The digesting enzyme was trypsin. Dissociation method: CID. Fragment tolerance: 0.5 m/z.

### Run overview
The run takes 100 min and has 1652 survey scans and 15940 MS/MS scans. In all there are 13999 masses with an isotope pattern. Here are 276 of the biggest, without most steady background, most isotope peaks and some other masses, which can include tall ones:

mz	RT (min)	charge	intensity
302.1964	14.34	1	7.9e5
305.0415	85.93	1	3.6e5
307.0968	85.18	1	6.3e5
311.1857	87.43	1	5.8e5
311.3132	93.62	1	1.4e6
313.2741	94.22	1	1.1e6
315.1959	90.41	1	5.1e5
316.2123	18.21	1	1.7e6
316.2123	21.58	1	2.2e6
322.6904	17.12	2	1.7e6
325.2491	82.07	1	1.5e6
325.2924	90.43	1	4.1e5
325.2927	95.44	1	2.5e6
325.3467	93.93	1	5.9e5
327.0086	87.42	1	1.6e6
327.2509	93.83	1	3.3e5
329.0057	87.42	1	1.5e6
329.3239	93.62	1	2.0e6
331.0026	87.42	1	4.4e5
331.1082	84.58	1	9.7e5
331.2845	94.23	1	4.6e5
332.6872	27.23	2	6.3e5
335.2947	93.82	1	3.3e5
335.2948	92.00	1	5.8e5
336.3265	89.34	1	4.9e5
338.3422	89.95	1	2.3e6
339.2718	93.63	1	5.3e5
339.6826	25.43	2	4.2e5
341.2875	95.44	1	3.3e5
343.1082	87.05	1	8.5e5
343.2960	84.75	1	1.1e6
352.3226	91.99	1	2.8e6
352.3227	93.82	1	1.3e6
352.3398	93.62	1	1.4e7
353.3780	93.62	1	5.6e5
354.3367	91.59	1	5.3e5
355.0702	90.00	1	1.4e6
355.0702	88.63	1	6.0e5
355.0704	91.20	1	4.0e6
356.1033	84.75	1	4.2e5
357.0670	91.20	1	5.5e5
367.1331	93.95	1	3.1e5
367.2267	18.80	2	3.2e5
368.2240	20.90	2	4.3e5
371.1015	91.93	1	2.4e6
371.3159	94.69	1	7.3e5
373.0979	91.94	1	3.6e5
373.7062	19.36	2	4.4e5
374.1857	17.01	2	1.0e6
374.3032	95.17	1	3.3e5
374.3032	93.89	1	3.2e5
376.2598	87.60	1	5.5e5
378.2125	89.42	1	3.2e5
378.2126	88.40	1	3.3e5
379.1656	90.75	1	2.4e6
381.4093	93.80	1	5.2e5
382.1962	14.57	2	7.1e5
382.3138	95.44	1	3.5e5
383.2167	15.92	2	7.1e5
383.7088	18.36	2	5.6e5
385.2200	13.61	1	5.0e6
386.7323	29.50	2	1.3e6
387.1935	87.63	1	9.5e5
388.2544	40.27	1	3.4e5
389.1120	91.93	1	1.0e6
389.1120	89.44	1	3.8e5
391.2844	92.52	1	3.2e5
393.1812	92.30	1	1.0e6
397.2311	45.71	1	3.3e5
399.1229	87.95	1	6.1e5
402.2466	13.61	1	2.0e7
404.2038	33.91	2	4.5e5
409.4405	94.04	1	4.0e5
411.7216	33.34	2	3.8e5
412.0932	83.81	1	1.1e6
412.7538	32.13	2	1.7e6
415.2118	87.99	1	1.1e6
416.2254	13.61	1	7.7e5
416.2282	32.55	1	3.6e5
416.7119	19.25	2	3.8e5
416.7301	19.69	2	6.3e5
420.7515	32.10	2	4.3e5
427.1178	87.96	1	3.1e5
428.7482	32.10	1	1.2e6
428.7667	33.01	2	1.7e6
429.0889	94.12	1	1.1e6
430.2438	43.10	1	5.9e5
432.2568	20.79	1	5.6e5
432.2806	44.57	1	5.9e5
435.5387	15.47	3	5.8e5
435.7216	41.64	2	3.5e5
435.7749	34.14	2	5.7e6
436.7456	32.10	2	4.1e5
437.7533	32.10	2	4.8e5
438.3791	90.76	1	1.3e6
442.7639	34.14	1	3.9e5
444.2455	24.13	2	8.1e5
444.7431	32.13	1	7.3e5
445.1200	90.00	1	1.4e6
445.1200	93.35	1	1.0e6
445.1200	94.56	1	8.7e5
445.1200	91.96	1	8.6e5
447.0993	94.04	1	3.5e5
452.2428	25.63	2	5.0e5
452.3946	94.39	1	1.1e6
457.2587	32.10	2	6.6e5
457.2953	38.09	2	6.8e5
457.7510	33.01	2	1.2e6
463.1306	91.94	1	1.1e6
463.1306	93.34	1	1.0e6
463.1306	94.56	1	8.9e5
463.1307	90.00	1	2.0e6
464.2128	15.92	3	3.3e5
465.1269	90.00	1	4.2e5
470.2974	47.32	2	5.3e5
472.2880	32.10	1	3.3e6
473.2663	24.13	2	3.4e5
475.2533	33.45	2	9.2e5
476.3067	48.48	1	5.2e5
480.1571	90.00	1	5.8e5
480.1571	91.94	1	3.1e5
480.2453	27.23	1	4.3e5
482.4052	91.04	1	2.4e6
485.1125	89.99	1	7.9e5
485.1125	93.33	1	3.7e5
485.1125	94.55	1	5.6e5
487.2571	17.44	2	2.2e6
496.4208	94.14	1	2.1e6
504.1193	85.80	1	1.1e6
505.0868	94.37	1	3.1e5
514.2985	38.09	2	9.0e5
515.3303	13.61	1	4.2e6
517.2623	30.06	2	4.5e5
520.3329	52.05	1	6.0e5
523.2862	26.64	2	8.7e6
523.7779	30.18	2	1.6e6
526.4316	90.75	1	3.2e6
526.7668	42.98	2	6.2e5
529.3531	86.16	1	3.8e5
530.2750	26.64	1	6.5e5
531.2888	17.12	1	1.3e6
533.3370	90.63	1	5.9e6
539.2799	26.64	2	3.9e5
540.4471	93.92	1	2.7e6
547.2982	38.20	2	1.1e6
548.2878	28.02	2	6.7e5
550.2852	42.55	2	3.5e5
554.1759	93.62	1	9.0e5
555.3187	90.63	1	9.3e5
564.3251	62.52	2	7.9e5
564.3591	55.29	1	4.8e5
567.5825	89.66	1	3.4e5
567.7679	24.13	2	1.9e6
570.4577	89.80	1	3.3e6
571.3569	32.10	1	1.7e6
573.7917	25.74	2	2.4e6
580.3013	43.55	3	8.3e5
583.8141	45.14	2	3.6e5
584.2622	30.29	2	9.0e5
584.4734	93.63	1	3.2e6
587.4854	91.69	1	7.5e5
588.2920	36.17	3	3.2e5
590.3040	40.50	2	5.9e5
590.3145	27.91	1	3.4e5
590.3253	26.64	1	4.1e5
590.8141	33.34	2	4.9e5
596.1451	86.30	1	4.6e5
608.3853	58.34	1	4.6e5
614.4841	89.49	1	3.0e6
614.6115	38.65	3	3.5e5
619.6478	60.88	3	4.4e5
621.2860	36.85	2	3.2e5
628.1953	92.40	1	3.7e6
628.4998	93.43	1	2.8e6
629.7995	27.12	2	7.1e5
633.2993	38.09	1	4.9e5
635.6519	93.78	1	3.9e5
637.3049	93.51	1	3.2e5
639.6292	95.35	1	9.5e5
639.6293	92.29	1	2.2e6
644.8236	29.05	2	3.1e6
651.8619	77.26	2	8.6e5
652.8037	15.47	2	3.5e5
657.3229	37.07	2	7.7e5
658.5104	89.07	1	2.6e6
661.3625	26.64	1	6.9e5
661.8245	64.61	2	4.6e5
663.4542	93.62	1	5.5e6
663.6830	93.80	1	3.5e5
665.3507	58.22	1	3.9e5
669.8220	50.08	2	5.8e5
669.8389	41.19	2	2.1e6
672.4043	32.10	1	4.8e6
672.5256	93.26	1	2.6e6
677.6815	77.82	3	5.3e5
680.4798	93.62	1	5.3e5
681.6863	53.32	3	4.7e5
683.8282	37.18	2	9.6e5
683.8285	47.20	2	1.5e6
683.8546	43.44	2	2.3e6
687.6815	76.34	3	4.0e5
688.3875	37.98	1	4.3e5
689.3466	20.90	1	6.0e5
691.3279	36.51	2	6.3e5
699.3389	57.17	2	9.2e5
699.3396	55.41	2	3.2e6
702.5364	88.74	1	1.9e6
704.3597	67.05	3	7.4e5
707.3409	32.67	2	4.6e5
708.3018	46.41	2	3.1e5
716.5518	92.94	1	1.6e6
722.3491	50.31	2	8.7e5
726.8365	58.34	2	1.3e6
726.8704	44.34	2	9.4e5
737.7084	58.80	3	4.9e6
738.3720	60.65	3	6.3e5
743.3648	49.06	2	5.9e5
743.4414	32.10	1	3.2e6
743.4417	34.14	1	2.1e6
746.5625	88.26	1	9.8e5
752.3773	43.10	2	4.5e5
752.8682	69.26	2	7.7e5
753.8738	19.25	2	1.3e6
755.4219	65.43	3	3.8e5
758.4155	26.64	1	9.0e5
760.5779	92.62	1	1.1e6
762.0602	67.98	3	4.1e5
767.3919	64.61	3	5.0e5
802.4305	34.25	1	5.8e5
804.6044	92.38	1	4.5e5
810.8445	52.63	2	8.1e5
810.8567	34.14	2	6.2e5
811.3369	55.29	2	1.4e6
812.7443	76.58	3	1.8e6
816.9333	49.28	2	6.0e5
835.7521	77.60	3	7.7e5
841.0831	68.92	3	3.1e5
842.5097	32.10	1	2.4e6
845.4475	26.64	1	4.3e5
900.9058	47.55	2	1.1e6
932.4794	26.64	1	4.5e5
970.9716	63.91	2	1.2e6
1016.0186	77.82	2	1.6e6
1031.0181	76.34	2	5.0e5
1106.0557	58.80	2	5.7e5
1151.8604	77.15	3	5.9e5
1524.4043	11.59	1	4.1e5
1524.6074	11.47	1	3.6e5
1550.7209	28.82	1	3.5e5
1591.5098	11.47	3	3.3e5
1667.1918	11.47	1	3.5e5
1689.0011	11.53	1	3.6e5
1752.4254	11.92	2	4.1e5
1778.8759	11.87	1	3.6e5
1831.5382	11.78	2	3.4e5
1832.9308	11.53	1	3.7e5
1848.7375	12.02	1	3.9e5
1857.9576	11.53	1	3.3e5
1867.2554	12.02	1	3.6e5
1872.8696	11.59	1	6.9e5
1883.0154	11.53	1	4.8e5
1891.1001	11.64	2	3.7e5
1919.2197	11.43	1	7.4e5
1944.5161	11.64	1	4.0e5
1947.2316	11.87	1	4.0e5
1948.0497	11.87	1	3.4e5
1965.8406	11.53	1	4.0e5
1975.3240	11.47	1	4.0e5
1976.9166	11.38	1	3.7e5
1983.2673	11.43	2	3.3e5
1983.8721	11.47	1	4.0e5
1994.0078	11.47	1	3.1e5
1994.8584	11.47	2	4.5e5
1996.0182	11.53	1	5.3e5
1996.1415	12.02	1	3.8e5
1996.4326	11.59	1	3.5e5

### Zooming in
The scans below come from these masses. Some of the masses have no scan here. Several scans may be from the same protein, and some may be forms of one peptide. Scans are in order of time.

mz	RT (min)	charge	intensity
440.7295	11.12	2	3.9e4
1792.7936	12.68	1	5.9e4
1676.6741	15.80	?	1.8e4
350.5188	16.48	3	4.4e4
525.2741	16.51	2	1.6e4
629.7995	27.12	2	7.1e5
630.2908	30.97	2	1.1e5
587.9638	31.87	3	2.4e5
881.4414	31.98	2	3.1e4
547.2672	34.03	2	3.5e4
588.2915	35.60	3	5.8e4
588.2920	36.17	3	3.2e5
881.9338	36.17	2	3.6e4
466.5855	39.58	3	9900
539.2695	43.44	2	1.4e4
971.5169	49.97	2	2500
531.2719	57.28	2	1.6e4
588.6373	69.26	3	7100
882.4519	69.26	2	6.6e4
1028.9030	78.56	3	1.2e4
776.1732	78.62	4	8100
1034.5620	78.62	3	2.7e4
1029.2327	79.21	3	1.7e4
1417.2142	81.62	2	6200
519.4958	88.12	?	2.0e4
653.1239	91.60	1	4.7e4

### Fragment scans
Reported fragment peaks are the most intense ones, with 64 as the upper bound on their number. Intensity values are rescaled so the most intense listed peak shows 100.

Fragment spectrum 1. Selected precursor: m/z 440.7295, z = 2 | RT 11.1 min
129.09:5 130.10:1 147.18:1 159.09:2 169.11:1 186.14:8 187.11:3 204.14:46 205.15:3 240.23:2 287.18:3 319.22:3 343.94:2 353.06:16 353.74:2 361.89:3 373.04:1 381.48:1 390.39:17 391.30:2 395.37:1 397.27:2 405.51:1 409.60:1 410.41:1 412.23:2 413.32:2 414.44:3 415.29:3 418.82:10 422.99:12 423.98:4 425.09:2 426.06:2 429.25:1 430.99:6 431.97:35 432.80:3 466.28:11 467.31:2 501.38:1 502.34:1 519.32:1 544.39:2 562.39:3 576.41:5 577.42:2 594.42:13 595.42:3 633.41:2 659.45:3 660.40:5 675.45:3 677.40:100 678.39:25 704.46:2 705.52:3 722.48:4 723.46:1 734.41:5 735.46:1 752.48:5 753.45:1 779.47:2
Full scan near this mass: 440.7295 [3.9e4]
Likeliest peptide: TGQKFDGK
Match confidence: near certain
Source protein: DNA-directed RNA polymerase subunit beta (rpoB, A0A1M5ZRY5, Butyrivibrio fibrisolvens)
Identified fragments: 677.40 = b6, 204.14 = y2, 431.97 = precursor-H2O²⁺, 678.39 = b6 13C, 390.39 = y7²⁺, 594.42 = y5, 466.28 = y4, 186.14 = y2-H2O, 576.41 = y5-H2O, 734.41 = b7, 660.40 = b6-NH3, 129.09 = y1-H2O, 722.48 = y6, 595.42 = y5 13C, 415.29 = b4, 659.45 = b6-H2O, 562.39 = b5, 319.22 = y3, 361.89 = y6²⁺, 287.18 = b3, 159.09 = b2, 704.46 = y6-H2O, 467.31 = y4 13C, 735.46 = b7 13C, 723.46 = y6 13C

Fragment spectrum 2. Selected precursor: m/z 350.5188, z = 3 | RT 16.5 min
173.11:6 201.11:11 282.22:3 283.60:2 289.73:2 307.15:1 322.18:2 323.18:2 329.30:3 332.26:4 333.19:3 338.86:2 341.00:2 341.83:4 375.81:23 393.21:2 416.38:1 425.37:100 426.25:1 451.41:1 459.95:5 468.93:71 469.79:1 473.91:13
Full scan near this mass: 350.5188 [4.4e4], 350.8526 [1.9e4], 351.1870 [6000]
Likeliest peptide: ISVGDKM[Oxidation]AGR
Match confidence: very likely
Source protein: DNA-directed RNA polymerase subunit beta (rpoB, A0A1M5ZRY5, Butyrivibrio fibrisolvens)
Identified fragments: 425.37 = y8²⁺, 468.93 = y9²⁺, 375.81 = y7²⁺, 201.11 = b2, 173.11 = a2, 282.22 = b3-H2O

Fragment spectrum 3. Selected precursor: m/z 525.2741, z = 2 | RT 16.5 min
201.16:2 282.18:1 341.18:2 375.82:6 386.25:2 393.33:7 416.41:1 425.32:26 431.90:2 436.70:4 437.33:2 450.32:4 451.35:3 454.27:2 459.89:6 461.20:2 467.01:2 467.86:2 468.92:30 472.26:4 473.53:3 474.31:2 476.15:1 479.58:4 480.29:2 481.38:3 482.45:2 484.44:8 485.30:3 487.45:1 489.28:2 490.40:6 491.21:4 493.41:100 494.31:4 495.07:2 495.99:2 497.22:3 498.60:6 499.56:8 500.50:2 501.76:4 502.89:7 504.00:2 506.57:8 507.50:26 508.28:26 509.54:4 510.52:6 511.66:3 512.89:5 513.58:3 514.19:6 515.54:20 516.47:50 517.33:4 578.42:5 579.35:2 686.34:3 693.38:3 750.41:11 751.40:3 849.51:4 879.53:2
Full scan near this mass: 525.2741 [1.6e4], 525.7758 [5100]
Same neutral mass as scan 2, at another charge and at about the same time. Recurring here: scan 2's b2, y8²⁺ and y9²⁺.
Likeliest peptide: ISVGDKM[Oxidation]AGR
Match confidence: near certain
Source protein: DNA-directed RNA polymerase subunit beta (rpoB, A0A1M5ZRY5, Butyrivibrio fibrisolvens)
Identified fragments: 516.47 = precursor-H2O²⁺, 468.92 = y9²⁺, 425.32 = y8²⁺, 750.41 = y7, 578.42 = y5, 472.26 = b5, 849.51 = y8, 450.32 = y4, 693.38 = y6, 751.40 = y7 13C, 201.16 = b2, 579.35 = y5 13C

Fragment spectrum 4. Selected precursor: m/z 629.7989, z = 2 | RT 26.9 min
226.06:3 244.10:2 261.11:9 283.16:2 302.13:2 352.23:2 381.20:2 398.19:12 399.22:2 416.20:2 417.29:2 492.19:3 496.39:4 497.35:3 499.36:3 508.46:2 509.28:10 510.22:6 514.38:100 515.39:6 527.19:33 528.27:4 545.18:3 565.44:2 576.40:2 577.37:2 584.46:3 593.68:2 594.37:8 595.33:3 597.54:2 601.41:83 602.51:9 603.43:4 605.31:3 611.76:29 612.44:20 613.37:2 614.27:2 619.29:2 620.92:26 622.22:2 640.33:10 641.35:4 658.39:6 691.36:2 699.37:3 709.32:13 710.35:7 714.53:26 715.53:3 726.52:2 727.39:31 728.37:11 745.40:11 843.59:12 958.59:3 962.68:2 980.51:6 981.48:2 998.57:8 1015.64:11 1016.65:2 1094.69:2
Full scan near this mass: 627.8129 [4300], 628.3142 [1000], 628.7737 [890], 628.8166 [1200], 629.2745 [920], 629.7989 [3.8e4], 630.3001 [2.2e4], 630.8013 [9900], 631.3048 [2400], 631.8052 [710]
Likeliest peptide: ENGDELSPGVNK
Match confidence: near certain
Source protein: DNA-directed RNA polymerase subunit beta (rpoB, A0A1M5ZRY5, Butyrivibrio fibrisolvens)
Identified fragments: 514.38 = y5, 601.41 = y6, 527.19 = b5-H2O, 727.39 = b7-H2O, 620.92 = precursor-H2O²⁺, 714.53 = y7, 843.59 = y8, 398.19 = b4-H2O, 1015.64 = y10, 745.40 = b7, 640.33 = b6-H2O, 602.51 = y6 13C, 261.11 = y2, 515.39 = y5 13C, 658.39 = b6, 980.51 = b10-H2O, 496.39 = y5-H2O, 545.18 = b5, 715.53 = y7 13C, 958.59 = y9, 584.46 = y6-NH3, 417.29 = y4, 565.44 = y11²⁺, 244.10 = b2, 1094.69 = b11-H2O, 1016.65 = y10 13C

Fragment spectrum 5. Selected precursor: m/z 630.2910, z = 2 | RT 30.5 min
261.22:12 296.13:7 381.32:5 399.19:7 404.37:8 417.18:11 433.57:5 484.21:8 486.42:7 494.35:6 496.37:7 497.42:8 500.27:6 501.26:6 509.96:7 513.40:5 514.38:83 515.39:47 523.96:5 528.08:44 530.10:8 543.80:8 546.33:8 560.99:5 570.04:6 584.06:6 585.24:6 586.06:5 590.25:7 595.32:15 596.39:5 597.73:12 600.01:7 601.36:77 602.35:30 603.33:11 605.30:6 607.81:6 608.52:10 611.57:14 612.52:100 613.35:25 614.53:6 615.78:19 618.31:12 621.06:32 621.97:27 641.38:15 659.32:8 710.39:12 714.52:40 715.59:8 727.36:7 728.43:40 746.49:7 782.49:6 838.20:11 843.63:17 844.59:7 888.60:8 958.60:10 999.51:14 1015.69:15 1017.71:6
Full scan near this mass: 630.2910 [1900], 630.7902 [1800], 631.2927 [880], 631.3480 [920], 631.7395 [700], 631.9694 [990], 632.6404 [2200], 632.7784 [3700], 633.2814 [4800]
Against scan 4, the neutral mass is about 0.98 Da heavier. Recurring here: that scan's y2, y5, y6, y7, y8, y9 and y10.
Likeliest peptide: EN[Deamidated]GDELSPGVNK
Match confidence: near certain
Source protein: DNA-directed RNA polymerase subunit beta (rpoB, A0A1M5ZRY5, Butyrivibrio fibrisolvens)
Identified fragments: 514.38 = y5, 601.36 = y6, 714.52 = y7, 728.43 = b7-H2O, 621.06 = precursor-H2O²⁺, 602.35 = y6 13C, 843.63 = y8, 1015.69 = y10, 641.38 = b6-H2O, 999.51 = b10, 261.22 = y2, 417.18 = b4, 958.60 = y9, 715.59 = y7 13C, 659.32 = b6, 497.42 = y5-NH3, 546.33 = b5, 496.37 = y5-H2O, 844.59 = y8 13C, 746.49 = b7, 399.19 = b4-H2O

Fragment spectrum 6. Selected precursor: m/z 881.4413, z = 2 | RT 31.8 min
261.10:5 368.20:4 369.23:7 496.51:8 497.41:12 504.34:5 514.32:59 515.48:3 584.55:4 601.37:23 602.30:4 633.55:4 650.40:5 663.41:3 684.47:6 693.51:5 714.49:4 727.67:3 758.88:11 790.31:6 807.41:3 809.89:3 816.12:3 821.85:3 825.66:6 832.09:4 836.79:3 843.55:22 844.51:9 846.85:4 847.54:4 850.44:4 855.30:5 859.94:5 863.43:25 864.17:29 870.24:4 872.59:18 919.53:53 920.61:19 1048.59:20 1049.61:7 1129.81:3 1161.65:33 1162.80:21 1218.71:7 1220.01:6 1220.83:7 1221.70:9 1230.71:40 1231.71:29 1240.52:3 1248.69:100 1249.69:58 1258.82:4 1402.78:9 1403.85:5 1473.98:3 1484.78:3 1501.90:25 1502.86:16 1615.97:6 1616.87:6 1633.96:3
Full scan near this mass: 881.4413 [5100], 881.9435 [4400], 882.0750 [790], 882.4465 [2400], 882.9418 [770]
Relative to scan 4, the neutral mass is about 503.28 Da heavier. Shared peaks include that scan's y2, y5, y6, y7 and y8. Shifted by that mass: that scan's b5 to 1048.59 (b9 here), b6 to 1161.65 (b10 here), b7 to 1248.69 (b11 here).
Likeliest peptide: VFTRENGDELSPGVNK
Match confidence: near certain
Source protein: DNA-directed RNA polymerase subunit beta (rpoB, A0A1M5ZRY5, Butyrivibrio fibrisolvens)
Identified fragments: 1248.69 = b11, 514.32 = y5, 1249.69 = b11 13C, 919.53 = b8, 1230.71 = b11-H2O, 1161.65 = b10, 1231.71 = b11-H2O 13C, 1501.90 = b14, 601.37 = y6, 843.55 = y8, 1162.80 = b10 13C, 1048.59 = b9, 920.61 = b8 13C, 872.59 = precursor-H2O²⁺, 1502.86 = b14 13C, 497.41 = y5-NH3, 844.51 = y8 13C, 1402.78 = b13, 496.51 = y5-H2O, 1049.61 = b9 13C, 825.66 = y8-H2O, 1616.87 = b15 13C, 1615.97 = b15, 504.34 = b4, 1403.85 = b13 13C, 261.10 = y2, 714.49 = y7, 633.55 = b5, 832.09 = y15²⁺, 1258.82 = y12, 602.30 = y6 13C, 515.48 = y5 13C, 1484.78 = b14-NH3

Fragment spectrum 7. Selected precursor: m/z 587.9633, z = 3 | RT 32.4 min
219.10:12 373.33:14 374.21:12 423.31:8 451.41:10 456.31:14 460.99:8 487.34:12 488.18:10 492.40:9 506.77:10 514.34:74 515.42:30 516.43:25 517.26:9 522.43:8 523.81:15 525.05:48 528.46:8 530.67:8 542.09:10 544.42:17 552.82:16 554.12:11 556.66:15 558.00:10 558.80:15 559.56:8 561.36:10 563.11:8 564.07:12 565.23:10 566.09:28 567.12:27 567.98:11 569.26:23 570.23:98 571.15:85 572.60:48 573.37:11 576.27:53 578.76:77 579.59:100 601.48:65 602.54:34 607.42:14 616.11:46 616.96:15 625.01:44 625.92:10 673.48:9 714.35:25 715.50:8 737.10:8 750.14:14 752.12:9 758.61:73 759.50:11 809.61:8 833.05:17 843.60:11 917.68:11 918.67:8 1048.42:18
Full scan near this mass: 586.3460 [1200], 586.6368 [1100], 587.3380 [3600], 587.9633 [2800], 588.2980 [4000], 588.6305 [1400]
The same neutral mass as scan 6, in a different charge state. The peaks in common include that scan's b9, y5, y6, y7 and y8.
Likeliest peptide: VFTRENGDELSPGVNK
Match confidence: near certain
Source protein: DNA-directed RNA polymerase subunit beta (rpoB, A0A1M5ZRY5, Butyrivibrio fibrisolvens)
Identified fragments: 514.34 = y5, 758.61 = y14²⁺, 601.48 = y6, 525.05 = b9²⁺, 625.01 = b11²⁺, 602.54 = y6 13C, 515.42 = y5 13C, 714.35 = y7, 1048.42 = b9, 219.10 = a2, 487.34 = b4-NH3, 843.60 = y8, 451.41 = b8-H2O²⁺, 673.48 = b12²⁺, 715.50 = y7 13C

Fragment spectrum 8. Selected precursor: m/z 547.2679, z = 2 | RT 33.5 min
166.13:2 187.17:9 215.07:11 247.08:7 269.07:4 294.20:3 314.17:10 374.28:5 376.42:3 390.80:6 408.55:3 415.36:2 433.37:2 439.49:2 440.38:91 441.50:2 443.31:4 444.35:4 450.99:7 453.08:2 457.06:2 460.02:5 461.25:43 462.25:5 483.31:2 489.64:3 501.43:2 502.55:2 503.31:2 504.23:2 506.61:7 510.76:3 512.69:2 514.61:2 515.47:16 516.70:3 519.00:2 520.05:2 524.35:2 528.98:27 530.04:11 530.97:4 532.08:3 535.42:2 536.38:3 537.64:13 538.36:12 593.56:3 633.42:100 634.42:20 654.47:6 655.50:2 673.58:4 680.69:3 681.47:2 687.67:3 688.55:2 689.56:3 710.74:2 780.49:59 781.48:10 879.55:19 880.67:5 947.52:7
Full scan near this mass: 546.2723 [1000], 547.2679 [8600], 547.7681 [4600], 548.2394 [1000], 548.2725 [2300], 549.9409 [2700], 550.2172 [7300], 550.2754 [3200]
Likeliest peptide: DVVM[Oxidation]PEIM[Oxidation]K
Match confidence: near certain
Source protein: DNA-directed RNA polymerase subunit beta (rpoB, A0A1M5ZRY5, Butyrivibrio fibrisolvens)
Identified fragments: 633.42 = y5, 440.38 = y7²⁺, 780.49 = y6, 461.25 = b4, 634.42 = y5 13C, 879.55 = y7, 538.36 = precursor-H2O²⁺, 215.07 = b2, 314.17 = b3, 781.48 = y6 13C, 187.17 = a2, 947.52 = b8, 390.80 = y6²⁺, 462.25 = b4 13C, 880.67 = y7 13C, 443.31 = b4-H2O, 536.38 = y4, 294.20 = y2

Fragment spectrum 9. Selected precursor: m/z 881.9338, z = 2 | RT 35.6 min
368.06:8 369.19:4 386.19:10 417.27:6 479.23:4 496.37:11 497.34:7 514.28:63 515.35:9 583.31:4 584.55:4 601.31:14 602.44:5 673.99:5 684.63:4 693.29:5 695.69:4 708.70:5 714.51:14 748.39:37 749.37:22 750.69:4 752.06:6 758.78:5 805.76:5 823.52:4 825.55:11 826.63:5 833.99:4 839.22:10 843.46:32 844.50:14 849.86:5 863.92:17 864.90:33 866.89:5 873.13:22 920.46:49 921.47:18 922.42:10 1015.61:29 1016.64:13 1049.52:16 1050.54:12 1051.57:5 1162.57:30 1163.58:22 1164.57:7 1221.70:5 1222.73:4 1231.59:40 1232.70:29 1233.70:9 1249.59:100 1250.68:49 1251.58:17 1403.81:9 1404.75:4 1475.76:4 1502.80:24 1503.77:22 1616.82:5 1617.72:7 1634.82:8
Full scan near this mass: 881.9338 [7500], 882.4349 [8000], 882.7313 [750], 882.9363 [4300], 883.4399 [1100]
Against scan 7, this peptide measures about 0.98 Da heavier. The peaks in common include scan 7's y5, y6, y7 and y8.
Likeliest peptide: VFTREN[Deamidated]GDELSPGVNK
Match confidence: near certain
Source protein: DNA-directed RNA polymerase subunit beta (rpoB, A0A1M5ZRY5, Butyrivibrio fibrisolvens)
Identified fragments: 1249.59 = b11, 514.28 = y5, 1250.68 = b11 13C, 920.46 = b8, 1231.59 = b11-H2O, 748.39 = b6, 843.46 = y8, 1162.57 = b10, 1232.70 = b11-H2O 13C, 1015.61 = y10, 1502.80 = b14, 873.13 = precursor-H2O²⁺, 1163.58 = b10 13C, 749.37 = b6 13C, 1503.77 = b14 13C, 921.47 = b8 13C, 1049.52 = b9, 714.51 = y7, 844.50 = y8 13C, 601.31 = y6, 1016.64 = y10 13C, 1050.54 = b9 13C, 496.37 = y5-H2O, 825.55 = y8-H2O, 1403.81 = b13, 515.35 = y5 13C, 417.27 = y4, 1616.82 = b15, 1221.70 = a11, 826.63 = y8-H2O 13C, 602.44 = y6 13C, 823.52 = y15-H2O²⁺, 1404.75 = b13 13C, 583.31 = y6-H2O

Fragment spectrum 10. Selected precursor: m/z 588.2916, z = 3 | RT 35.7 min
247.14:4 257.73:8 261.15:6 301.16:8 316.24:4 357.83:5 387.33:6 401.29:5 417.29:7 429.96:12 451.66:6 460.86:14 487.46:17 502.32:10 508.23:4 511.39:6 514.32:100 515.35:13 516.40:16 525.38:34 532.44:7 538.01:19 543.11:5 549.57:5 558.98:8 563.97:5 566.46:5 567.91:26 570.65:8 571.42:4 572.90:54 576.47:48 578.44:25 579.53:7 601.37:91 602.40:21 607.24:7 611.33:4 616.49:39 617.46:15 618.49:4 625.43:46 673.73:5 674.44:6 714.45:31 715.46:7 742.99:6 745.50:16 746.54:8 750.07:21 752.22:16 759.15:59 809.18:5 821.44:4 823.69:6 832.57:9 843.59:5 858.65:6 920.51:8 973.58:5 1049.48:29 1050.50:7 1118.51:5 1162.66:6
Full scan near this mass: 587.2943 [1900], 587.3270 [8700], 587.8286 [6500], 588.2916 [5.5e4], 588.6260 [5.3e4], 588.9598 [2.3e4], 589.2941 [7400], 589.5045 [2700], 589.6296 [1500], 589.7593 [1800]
The same neutral mass as scan 9, at another charge and at about the same time. The peaks in common include scan 9's b8, b9, b10, y4, y5, y6, y7 and y8.
Likeliest peptide: VFTREN[Deamidated]GDELSPGVNK
Match confidence: very likely
Source protein: DNA-directed RNA polymerase subunit beta (rpoB, A0A1M5ZRY5, Butyrivibrio fibrisolvens)
Identified fragments: 514.32 = y5, 601.37 = y6, 759.15 = y14²⁺, 572.90 = b10-H2O²⁺, 625.43 = b11²⁺, 616.49 = b11-H2O²⁺, 525.38 = b9²⁺, 714.45 = y7, 1049.48 = b9, 602.40 = y6 13C, 750.07 = y14-H2O²⁺, 752.22 = b14²⁺, 516.40 = b9-H2O²⁺, 460.86 = b8²⁺, 515.35 = y5 13C, 832.57 = y15²⁺, 257.73 = y5²⁺, 920.51 = b8, 301.16 = y6²⁺, 417.29 = y4, 715.46 = y7 13C, 1050.50 = b9 13C, 1162.66 = b10, 261.15 = y2, 357.83 = y7²⁺, 843.59 = y8, 809.18 = b15²⁺, 247.14 = b2, 508.23 = y10²⁺

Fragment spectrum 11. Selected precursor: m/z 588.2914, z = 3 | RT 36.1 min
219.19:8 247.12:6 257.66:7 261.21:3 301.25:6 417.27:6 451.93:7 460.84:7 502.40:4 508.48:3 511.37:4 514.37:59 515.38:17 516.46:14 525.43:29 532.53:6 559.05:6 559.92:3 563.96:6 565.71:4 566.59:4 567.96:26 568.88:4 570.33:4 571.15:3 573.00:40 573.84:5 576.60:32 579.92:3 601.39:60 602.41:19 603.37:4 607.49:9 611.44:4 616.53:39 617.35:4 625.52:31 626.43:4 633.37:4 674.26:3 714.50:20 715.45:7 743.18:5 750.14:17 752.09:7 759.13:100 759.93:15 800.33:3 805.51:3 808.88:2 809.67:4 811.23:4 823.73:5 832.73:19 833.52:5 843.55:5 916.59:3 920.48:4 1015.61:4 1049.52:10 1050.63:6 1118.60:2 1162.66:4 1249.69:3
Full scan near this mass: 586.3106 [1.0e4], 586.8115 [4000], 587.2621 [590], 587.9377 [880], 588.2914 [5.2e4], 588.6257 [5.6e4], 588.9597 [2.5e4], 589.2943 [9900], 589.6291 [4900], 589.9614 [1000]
The same precursor as scan 10 and at about the same time. Recurring here: scan 10's y5, y6, y6²⁺, y7, y8, y10²⁺, y14²⁺ and y15²⁺.
Likeliest peptide: VFTREN[Deamidated]GDELSPGVNK
Match confidence: very likely
Source protein: DNA-directed RNA polymerase subunit beta (rpoB, A0A1M5ZRY5, Butyrivibrio fibrisolvens)
Identified fragments: 759.13 = y14²⁺, 601.39 = y6, 514.37 = y5, 573.00 = b10-H2O²⁺, 616.53 = b11-H2O²⁺, 625.52 = b11²⁺, 525.43 = b9²⁺, 714.50 = y7, 832.73 = y15²⁺, 602.41 = y6 13C, 750.14 = y14-H2O²⁺, 515.38 = y5 13C, 1049.52 = b9, 219.19 = a2, 460.84 = b8²⁺, 715.45 = y7 13C, 752.09 = b14²⁺, 247.12 = b2, 301.25 = y6²⁺, 417.27 = y4, 1050.63 = b9 13C, 843.55 = y8, 920.48 = b8, 633.37 = b5, 1015.61 = y10, 1162.66 = b10, 261.21 = y2, 508.48 = y10²⁺, 805.51 = b7, 1249.69 = b11, 808.88 = b15²⁺

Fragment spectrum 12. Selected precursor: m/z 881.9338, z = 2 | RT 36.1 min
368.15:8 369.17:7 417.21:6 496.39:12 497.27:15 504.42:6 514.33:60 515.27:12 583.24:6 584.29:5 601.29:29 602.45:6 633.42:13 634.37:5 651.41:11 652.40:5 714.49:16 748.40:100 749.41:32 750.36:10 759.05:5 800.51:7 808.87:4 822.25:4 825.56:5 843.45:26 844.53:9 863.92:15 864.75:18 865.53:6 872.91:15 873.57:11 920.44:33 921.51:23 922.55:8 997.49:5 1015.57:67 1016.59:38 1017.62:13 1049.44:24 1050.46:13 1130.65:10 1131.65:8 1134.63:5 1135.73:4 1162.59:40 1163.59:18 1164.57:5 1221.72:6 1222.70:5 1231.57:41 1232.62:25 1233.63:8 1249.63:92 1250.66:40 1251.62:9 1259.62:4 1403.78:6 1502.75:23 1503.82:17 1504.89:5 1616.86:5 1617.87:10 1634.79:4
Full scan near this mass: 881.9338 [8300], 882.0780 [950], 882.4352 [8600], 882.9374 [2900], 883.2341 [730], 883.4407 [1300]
Same precursor as scan 9 and at about the same time. Shared peaks include scan 9's b14, b15, y4, y5, y6, y7, y8 and y10.
Likeliest peptide: VFTREN[Deamidated]GDELSPGVNK
Match confidence: near certain
Source protein: DNA-directed RNA polymerase subunit beta (rpoB, A0A1M5ZRY5, Butyrivibrio fibrisolvens)
Identified fragments: 748.40 = b6, 1249.63 = b11, 1015.57 = y10, 514.33 = y5, 1231.57 = b11-H2O, 1250.66 = b11 13C, 1162.59 = b10, 1016.59 = y10 13C, 920.44 = b8, 749.41 = b6 13C, 601.29 = y6, 843.45 = y8, 1049.44 = b9, 921.51 = b8 13C, 1502.75 = b14, 1163.59 = b10 13C, 1503.82 = b14 13C, 714.49 = y7, 497.27 = y5-NH3, 872.91 = precursor-H2O²⁺, 1050.46 = b9 13C, 633.42 = b5, 515.27 = y5 13C, 496.39 = y5-H2O, 1130.65 = y11, 844.53 = y8 13C, 1131.65 = y11 13C, 417.21 = y4, 1403.78 = b13, 504.42 = b4, 602.45 = y6 13C, 825.56 = y8-H2O, 759.05 = y14²⁺, 1616.86 = b15, 634.37 = b5 13C, 1134.63 = a10, 997.49 = y10-H2O, 808.87 = b15²⁺, 1259.62 = y12

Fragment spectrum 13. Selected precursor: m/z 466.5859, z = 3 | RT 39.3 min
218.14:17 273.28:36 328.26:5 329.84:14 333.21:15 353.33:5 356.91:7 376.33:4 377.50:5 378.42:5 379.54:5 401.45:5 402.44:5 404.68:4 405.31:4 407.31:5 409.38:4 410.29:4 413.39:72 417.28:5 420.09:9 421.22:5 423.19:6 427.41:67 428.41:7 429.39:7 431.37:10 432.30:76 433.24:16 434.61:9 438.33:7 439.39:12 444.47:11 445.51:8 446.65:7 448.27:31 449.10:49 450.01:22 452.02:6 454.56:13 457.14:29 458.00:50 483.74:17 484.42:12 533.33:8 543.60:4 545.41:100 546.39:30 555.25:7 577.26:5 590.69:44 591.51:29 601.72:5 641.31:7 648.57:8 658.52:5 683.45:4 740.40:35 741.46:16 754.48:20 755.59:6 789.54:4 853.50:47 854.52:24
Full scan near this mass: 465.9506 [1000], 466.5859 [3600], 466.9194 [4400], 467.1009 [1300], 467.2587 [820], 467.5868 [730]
Likeliest peptide: VPHGEYGIIVDAK
Match confidence: near certain
Source protein: DNA-directed RNA polymerase subunit beta (rpoB, A0A1M5ZRY5, Butyrivibrio fibrisolvens)
Identified fragments: 545.41 = y5, 432.30 = y4, 427.41 = b8²⁺, 853.50 = b8, 590.69 = b11²⁺, 273.28 = y5²⁺, 740.40 = b7, 546.39 = y5 13C, 854.52 = b8 13C, 483.74 = b9²⁺, 218.14 = y2, 741.46 = b7 13C, 433.24 = y4 13C, 333.21 = y3, 329.84 = y6²⁺, 658.52 = y6, 683.45 = b6

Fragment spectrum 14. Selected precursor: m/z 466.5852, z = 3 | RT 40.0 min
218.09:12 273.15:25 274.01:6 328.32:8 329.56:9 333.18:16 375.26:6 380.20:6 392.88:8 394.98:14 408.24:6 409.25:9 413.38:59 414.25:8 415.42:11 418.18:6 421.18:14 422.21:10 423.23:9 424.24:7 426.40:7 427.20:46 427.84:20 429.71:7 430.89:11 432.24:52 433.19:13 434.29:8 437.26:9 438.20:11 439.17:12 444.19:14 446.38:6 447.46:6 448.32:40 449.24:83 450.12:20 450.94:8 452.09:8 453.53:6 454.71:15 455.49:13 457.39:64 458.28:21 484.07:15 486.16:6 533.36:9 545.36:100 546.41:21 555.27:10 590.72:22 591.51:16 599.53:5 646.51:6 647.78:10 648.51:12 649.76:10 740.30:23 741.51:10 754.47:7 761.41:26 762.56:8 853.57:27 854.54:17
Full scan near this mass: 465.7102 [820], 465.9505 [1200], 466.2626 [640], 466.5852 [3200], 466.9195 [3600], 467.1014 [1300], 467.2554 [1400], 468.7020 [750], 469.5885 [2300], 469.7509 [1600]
Same precursor as scan 13. Recurring here: scan 13's b8²⁺, b9²⁺, b11²⁺, y2, y3, y4, y5 and y5²⁺.
Likeliest peptide: VPHGEYGIIVDAK
Match confidence: near certain
Source protein: DNA-directed RNA polymerase subunit beta (rpoB, A0A1M5ZRY5, Butyrivibrio fibrisolvens)
Identified fragments: 545.36 = y5, 432.24 = y4, 427.20 = b8²⁺, 273.15 = y5²⁺, 740.30 = b7, 590.72 = b11²⁺, 546.41 = y5 13C, 333.18 = y3, 484.07 = b9²⁺, 433.19 = y4 13C, 218.09 = y2, 649.76 = y12²⁺, 418.18 = b8-H2O²⁺

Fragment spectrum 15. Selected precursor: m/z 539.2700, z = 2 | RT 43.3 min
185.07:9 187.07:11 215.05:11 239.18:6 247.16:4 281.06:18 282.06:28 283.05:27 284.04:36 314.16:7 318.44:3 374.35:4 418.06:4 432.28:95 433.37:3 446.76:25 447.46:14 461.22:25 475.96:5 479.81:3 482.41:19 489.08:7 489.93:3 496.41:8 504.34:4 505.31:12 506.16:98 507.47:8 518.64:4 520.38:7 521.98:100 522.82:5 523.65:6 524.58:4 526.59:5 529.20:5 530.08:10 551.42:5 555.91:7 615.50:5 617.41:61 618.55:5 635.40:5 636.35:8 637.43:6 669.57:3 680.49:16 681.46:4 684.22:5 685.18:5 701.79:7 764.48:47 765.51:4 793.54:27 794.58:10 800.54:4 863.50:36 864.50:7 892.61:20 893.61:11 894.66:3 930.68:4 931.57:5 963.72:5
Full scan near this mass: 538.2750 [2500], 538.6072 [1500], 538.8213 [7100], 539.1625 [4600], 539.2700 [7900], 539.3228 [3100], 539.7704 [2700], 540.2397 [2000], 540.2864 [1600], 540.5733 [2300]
Against scan 8, the neutral mass is about 16.00 Da lighter. The peaks in common include that scan's b2, b3 and b4. Shifted by that mass: that scan's b8 to 931.57, y4 to 520.38, y5 to 617.41, y6 to 764.48, y7 to 863.50.
Likeliest peptide: DVVM[Oxidation]PEIMK
Match confidence: near certain
Source protein: DNA-directed RNA polymerase subunit beta (rpoB, A0A1M5ZRY5, Butyrivibrio fibrisolvens)
Identified fragments: 432.28 = y7²⁺, 617.41 = y5, 764.48 = y6, 863.50 = y7, 461.22 = b4, 215.05 = b2, 187.07 = a2, 314.16 = b3, 864.50 = y7 13C, 520.38 = y4, 618.55 = y5 13C, 931.57 = b8, 765.51 = y6 13C, 800.54 = b7

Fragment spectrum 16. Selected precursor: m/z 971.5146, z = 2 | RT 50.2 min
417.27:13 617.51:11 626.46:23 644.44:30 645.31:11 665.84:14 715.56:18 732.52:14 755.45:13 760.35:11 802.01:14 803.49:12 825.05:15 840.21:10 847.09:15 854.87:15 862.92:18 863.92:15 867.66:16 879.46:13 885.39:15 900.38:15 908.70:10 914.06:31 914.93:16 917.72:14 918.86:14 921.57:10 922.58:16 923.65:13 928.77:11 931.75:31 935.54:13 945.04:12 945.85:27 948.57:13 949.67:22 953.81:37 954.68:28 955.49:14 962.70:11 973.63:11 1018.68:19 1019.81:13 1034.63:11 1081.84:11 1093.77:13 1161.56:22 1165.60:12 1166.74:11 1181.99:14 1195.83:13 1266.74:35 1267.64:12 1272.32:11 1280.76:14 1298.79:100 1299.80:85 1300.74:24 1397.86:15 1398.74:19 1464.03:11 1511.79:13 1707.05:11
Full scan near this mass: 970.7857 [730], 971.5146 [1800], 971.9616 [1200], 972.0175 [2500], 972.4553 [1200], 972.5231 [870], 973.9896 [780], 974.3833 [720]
Likeliest peptide: DTSLKVPHGEYGIIVDAK
Match confidence: near certain
Source protein: DNA-directed RNA polymerase subunit beta (rpoB, A0A1M5ZRY5, Butyrivibrio fibrisolvens)
Identified fragments: 1298.79 = y12, 1299.80 = y12 13C, 1266.74 = b12-H2O, 914.06 = y17²⁺, 644.44 = b6, 626.46 = b6-H2O, 715.56 = y7, 1397.86 = y13, 1280.76 = y12-H2O, 935.54 = b9, 417.27 = b4, 1267.64 = b12-H2O 13C, 645.31 = b6 13C, 1707.05 = b16-H2O, 962.70 = precursor-H2O²⁺

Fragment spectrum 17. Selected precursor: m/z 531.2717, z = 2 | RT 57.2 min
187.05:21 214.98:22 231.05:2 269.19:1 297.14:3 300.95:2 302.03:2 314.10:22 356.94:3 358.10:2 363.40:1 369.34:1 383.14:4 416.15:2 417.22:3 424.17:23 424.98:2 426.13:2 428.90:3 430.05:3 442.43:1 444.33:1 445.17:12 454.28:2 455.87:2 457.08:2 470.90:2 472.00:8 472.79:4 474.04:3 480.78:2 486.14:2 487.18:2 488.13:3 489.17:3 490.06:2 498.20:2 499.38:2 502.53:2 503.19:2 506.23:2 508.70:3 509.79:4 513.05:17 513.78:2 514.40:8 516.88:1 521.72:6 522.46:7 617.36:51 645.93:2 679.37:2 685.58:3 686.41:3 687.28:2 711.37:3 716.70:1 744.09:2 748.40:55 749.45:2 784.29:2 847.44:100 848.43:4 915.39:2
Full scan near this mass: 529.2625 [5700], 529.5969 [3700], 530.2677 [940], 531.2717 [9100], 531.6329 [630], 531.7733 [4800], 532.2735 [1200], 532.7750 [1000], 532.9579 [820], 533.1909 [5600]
Relative to scan 15, the neutral mass is about 16.00 Da lighter. The peaks in common include that scan's b2, b3 and y5. Shifted by that mass: that scan's b4 to 445.17, b7 to 784.29, b8 to 915.39, y6 to 748.40, y7 to 847.44.
Likeliest peptide: DVVMPEIMK
Match confidence: near certain
Source protein: DNA-directed RNA polymerase subunit beta (rpoB, A0A1M5ZRY5, Butyrivibrio fibrisolvens)
Identified fragments: 847.44 = y7, 748.40 = y6, 617.36 = y5, 424.17 = y7²⁺, 314.10 = b3, 214.98 = b2, 187.05 = a2, 445.17 = b4, 848.43 = y7 13C, 297.14 = b3-NH3, 417.22 = a4, 784.29 = b7, 749.45 = y6 13C, 915.39 = b8

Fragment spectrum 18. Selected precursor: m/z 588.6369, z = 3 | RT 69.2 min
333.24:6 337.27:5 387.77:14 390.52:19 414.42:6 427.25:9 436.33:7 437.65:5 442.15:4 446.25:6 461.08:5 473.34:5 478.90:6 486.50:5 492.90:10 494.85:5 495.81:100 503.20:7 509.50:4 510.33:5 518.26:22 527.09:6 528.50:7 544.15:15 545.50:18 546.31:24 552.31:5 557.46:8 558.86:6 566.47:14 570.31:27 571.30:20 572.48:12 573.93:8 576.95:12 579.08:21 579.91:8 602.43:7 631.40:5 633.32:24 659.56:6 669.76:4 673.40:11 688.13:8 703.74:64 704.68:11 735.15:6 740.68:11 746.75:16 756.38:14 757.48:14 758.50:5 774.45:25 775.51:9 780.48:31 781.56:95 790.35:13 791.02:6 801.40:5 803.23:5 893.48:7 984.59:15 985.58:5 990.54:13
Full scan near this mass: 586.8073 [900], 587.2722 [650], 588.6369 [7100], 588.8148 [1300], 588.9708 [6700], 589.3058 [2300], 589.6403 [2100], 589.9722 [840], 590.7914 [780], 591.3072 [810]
Likeliest peptide: ALGFNVATPIFDGANEK
Match confidence: near certain
Source protein: DNA-directed RNA polymerase subunit beta (rpoB, A0A1M5ZRY5, Butyrivibrio fibrisolvens)
Identified fragments: 495.81 = y9²⁺, 781.56 = y15-H2O²⁺, 780.48 = y7, 774.45 = b8, 633.32 = y6, 546.31 = y10²⁺, 518.26 = y5, 984.59 = b10, 387.77 = b8²⁺, 566.47 = b11²⁺, 790.35 = y15²⁺, 990.54 = y9, 673.40 = b7, 492.90 = b10²⁺, 427.25 = b9-H2O²⁺, 775.51 = b8 13C, 557.46 = b11-H2O²⁺, 688.13 = b14²⁺, 436.33 = b9²⁺, 602.43 = b6, 893.48 = y8, 503.20 = b5, 631.40 = y12²⁺, 985.58 = b10 13C

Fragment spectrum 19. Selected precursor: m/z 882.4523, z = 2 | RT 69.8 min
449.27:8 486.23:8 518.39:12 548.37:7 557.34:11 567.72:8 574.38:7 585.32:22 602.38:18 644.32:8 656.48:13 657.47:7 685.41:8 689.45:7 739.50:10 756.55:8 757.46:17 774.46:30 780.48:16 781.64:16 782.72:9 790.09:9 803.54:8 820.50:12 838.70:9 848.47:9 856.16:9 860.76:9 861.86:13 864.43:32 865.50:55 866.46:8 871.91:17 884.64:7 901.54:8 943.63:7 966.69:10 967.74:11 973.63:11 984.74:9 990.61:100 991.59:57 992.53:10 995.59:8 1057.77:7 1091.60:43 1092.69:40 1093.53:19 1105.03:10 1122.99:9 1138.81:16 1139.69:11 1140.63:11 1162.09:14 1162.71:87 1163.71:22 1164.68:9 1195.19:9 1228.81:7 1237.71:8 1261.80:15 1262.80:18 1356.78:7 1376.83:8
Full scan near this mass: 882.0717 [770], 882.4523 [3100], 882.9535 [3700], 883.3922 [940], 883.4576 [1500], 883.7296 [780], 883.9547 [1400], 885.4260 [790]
Same neutral mass as scan 18, in a different charge state. Shared peaks include that scan's b6, b8, b10, y5, y7 and y9.
Likeliest peptide: ALGFNVATPIFDGANEK
Match confidence: near certain
Source protein: DNA-directed RNA polymerase subunit beta (rpoB, A0A1M5ZRY5, Butyrivibrio fibrisolvens)
Identified fragments: 990.61 = y9, 1162.71 = y11, 991.59 = y9 13C, 1091.60 = y10, 774.46 = b8, 1163.71 = y11 13C, 585.32 = b6-NH3, 602.38 = b6, 757.46 = b8-NH3, 780.48 = y7, 1261.80 = y12, 656.48 = b7-NH3, 518.39 = y5, 973.63 = y9-NH3, 966.69 = b10-H2O, 984.74 = b10, 756.55 = b8-H2O, 574.38 = a6, 1228.81 = b12-H2O, 1356.78 = b14-H2O

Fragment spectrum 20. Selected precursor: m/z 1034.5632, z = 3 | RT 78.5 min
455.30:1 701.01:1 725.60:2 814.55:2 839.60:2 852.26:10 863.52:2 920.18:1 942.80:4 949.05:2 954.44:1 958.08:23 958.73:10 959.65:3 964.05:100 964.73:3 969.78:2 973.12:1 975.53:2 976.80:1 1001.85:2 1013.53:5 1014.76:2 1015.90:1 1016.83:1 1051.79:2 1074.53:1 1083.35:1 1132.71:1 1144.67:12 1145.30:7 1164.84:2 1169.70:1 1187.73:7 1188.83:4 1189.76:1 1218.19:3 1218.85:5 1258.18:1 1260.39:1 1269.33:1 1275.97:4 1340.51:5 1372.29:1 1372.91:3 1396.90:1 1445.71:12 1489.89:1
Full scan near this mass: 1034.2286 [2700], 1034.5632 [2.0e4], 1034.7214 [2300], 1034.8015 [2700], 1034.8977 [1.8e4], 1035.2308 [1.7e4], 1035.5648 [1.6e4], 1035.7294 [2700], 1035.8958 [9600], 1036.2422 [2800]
Likeliest peptide: VLPIEDM[Oxidation]PYLPN[Deamidated]GRPLDIVLNPLGVPSR
Match confidence: very likely
Source protein: DNA-directed RNA polymerase subunit beta (rpoB, A0A1M5ZRY5, Butyrivibrio fibrisolvens)
Identified fragments: 964.05 = y26³⁺, 958.08 = y18²⁺, 1144.67 = y21²⁺, 1445.71 = y26²⁺, 852.26 = y16²⁺, 1187.73 = b10, 1340.51 = y24²⁺, 1275.97 = y23²⁺, 1188.83 = b10 13C, 1218.19 = y22²⁺, 1001.85 = y27³⁺, 814.55 = b7, 1164.84 = y11

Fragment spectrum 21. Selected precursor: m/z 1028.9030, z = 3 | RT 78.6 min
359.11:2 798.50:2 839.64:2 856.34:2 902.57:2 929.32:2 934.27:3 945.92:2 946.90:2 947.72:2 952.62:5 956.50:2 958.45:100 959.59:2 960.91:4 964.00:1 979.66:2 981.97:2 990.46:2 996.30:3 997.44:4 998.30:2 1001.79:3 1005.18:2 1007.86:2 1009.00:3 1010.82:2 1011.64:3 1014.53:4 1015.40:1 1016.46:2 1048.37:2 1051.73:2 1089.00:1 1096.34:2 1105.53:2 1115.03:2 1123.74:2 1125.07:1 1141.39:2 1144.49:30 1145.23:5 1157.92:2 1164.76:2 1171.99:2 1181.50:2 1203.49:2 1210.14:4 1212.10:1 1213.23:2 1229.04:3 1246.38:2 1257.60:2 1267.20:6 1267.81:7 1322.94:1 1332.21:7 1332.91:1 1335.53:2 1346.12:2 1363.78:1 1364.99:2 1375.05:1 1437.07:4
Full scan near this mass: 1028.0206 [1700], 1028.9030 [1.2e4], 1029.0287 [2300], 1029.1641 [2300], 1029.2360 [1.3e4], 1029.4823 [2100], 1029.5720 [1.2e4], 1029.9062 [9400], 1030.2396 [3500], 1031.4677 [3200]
Relative to scan 20, this peptide measures about 16.98 Da lighter. The peaks in common include scan 20's y11 and y21²⁺. Shifted by that mass, divided by the ion's charge: scan 20's y23²⁺ to 1267.20, y26²⁺ to 1437.07, y26³⁺ to 958.45.
Likeliest peptide: VLPIEDMPYLPNGRPLDIVLNPLGVPSR
Match confidence: very likely
Source protein: DNA-directed RNA polymerase subunit beta (rpoB, A0A1M5ZRY5, Butyrivibrio fibrisolvens)
Identified fragments: 958.45 = y26³⁺, 1144.49 = y21²⁺, 1267.20 = y23²⁺, 952.62 = y9, 1437.07 = y26²⁺, 1014.53 = y19²⁺, 960.91 = b17²⁺, 1123.74 = b20²⁺, 1164.76 = y11, 1051.73 = y10

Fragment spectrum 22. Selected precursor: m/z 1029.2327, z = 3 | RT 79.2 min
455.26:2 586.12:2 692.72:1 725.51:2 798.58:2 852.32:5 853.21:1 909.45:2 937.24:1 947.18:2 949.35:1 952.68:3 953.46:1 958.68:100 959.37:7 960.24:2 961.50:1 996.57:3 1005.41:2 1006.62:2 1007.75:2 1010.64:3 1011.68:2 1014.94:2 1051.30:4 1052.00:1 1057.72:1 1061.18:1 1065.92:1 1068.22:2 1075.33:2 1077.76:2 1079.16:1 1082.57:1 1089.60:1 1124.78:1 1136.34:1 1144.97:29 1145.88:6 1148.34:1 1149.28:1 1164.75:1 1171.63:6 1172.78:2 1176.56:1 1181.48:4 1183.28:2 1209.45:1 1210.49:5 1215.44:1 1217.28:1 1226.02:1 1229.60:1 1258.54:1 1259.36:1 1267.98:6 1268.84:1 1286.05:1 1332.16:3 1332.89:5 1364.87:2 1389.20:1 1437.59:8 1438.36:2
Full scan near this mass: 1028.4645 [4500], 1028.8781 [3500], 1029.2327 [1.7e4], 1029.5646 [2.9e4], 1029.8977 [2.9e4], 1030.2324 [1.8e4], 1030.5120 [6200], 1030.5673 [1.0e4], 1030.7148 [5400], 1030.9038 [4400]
Relative to scan 20, this peptide measures about 15.99 Da lighter. Shared peaks include scan 20's y16²⁺ and y21²⁺. Shifted by that mass, divided by the ion's charge: scan 20's b7 to 798.58, b10 to 1171.63, y22²⁺ to 1210.49, y23²⁺ to 1267.98, y24²⁺ to 1332.16.
Likeliest peptide: VLPIEDMPYLPN[Deamidated]GRPLDIVLNPLGVPSR
Match confidence: very likely
Source protein: DNA-directed RNA polymerase subunit beta (rpoB, A0A1M5ZRY5, Butyrivibrio fibrisolvens)
Identified fragments: 1144.97 = y21²⁺, 1437.59 = y26²⁺, 1267.98 = y23²⁺, 1171.63 = b10, 852.32 = y16²⁺, 1210.49 = y22²⁺, 1181.48 = b21²⁺, 996.57 = y27³⁺, 1332.16 = y24²⁺, 1014.94 = y19²⁺, 909.45 = y17²⁺, 1172.78 = b10 13C, 798.58 = b7

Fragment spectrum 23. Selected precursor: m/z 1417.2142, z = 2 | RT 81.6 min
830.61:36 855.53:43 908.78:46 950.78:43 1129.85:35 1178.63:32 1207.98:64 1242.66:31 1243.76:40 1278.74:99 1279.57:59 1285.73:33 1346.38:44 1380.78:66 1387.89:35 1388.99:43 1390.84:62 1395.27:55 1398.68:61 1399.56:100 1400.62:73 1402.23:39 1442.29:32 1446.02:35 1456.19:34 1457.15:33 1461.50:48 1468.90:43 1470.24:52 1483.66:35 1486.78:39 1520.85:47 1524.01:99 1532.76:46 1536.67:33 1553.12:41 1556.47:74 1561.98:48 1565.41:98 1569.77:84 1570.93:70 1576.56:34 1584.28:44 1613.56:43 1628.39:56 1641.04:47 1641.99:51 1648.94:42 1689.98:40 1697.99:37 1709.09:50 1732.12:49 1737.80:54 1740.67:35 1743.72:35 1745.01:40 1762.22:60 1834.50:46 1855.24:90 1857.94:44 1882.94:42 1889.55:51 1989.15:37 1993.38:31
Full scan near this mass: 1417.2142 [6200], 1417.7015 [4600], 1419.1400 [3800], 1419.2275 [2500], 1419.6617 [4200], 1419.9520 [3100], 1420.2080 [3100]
Likeliest peptide: FGEMEVWALEAYGAAYTLQEILTVK selected as M+1
Match confidence: toss-up
Source protein: DNA-directed RNA polymerase subunit beta (rpoB, A0A1M5ZRY5, Butyrivibrio fibrisolvens), if the peptide is right
Identified fragments: 1278.74 = y11, 1569.77 = y14, 1570.93 = y14 13C, 1279.57 = y11 13C, 1641.99 = y15 13C, 1641.04 = y15, 1882.94 = y17, 830.61 = y7, 1483.66 = b13

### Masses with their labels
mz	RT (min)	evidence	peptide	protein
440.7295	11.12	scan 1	TGQKFDGK	rpoB
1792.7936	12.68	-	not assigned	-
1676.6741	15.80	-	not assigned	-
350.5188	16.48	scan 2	ISVGDKM[Oxidation]AGR	rpoB
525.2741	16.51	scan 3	ISVGDKM[Oxidation]AGR	rpoB
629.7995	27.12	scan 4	ENGDELSPGVNK	rpoB
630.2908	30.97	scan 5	EN[Deamidated]GDELSPGVNK	rpoB
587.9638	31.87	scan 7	VFTRENGDELSPGVNK	rpoB
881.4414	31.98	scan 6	VFTRENGDELSPGVNK	rpoB
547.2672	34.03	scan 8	DVVM[Oxidation]PEIM[Oxidation]K	rpoB
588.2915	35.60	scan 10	VFTREN[Deamidated]GDELSPGVNK	rpoB
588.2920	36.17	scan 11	VFTREN[Deamidated]GDELSPGVNK	rpoB
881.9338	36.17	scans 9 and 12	VFTREN[Deamidated]GDELSPGVNK	rpoB
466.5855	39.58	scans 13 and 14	VPHGEYGIIVDAK	rpoB
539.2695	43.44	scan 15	DVVM[Oxidation]PEIMK	rpoB
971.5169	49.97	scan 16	DTSLKVPHGEYGIIVDAK	rpoB
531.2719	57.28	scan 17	DVVMPEIMK	rpoB
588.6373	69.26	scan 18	ALGFNVATPIFDGANEK	rpoB
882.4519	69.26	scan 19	ALGFNVATPIFDGANEK	rpoB
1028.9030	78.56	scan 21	VLPIEDMPYLPNGRPLDIVLNPLGVPSR	rpoB
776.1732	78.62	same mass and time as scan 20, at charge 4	VLPIEDM[Oxidation]PYLPN[Deamidated]GRPLDIVLNPLGVPSR	rpoB
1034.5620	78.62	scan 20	VLPIEDM[Oxidation]PYLPN[Deamidated]GRPLDIVLNPLGVPSR	rpoB
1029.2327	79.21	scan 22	VLPIEDMPYLPN[Deamidated]GRPLDIVLNPLGVPSR	rpoB
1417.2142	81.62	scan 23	FGEMEVWALEAYGAAYTLQEILTVK selected as M+1 (uncertain)	rpoB, if the peptide is right
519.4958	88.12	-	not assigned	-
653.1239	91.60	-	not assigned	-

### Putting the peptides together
- Scans 1, 2, 3, 4, 5, 6, 7, 8, 9, 10, 11, 12, 13, 14, 15, 16, 17, 18, 19, 20, 21 and 22: 9 peptides of DNA-directed RNA polymerase subunit beta (rpoB, A0A1M5ZRY5, Butyrivibrio fibrisolvens). These scans cover residues 896-929, 941-950, 960-987, 1004-1020, 1046-1054 and 1084-1091 of its 1289 residues. Scan 23 may belong here too.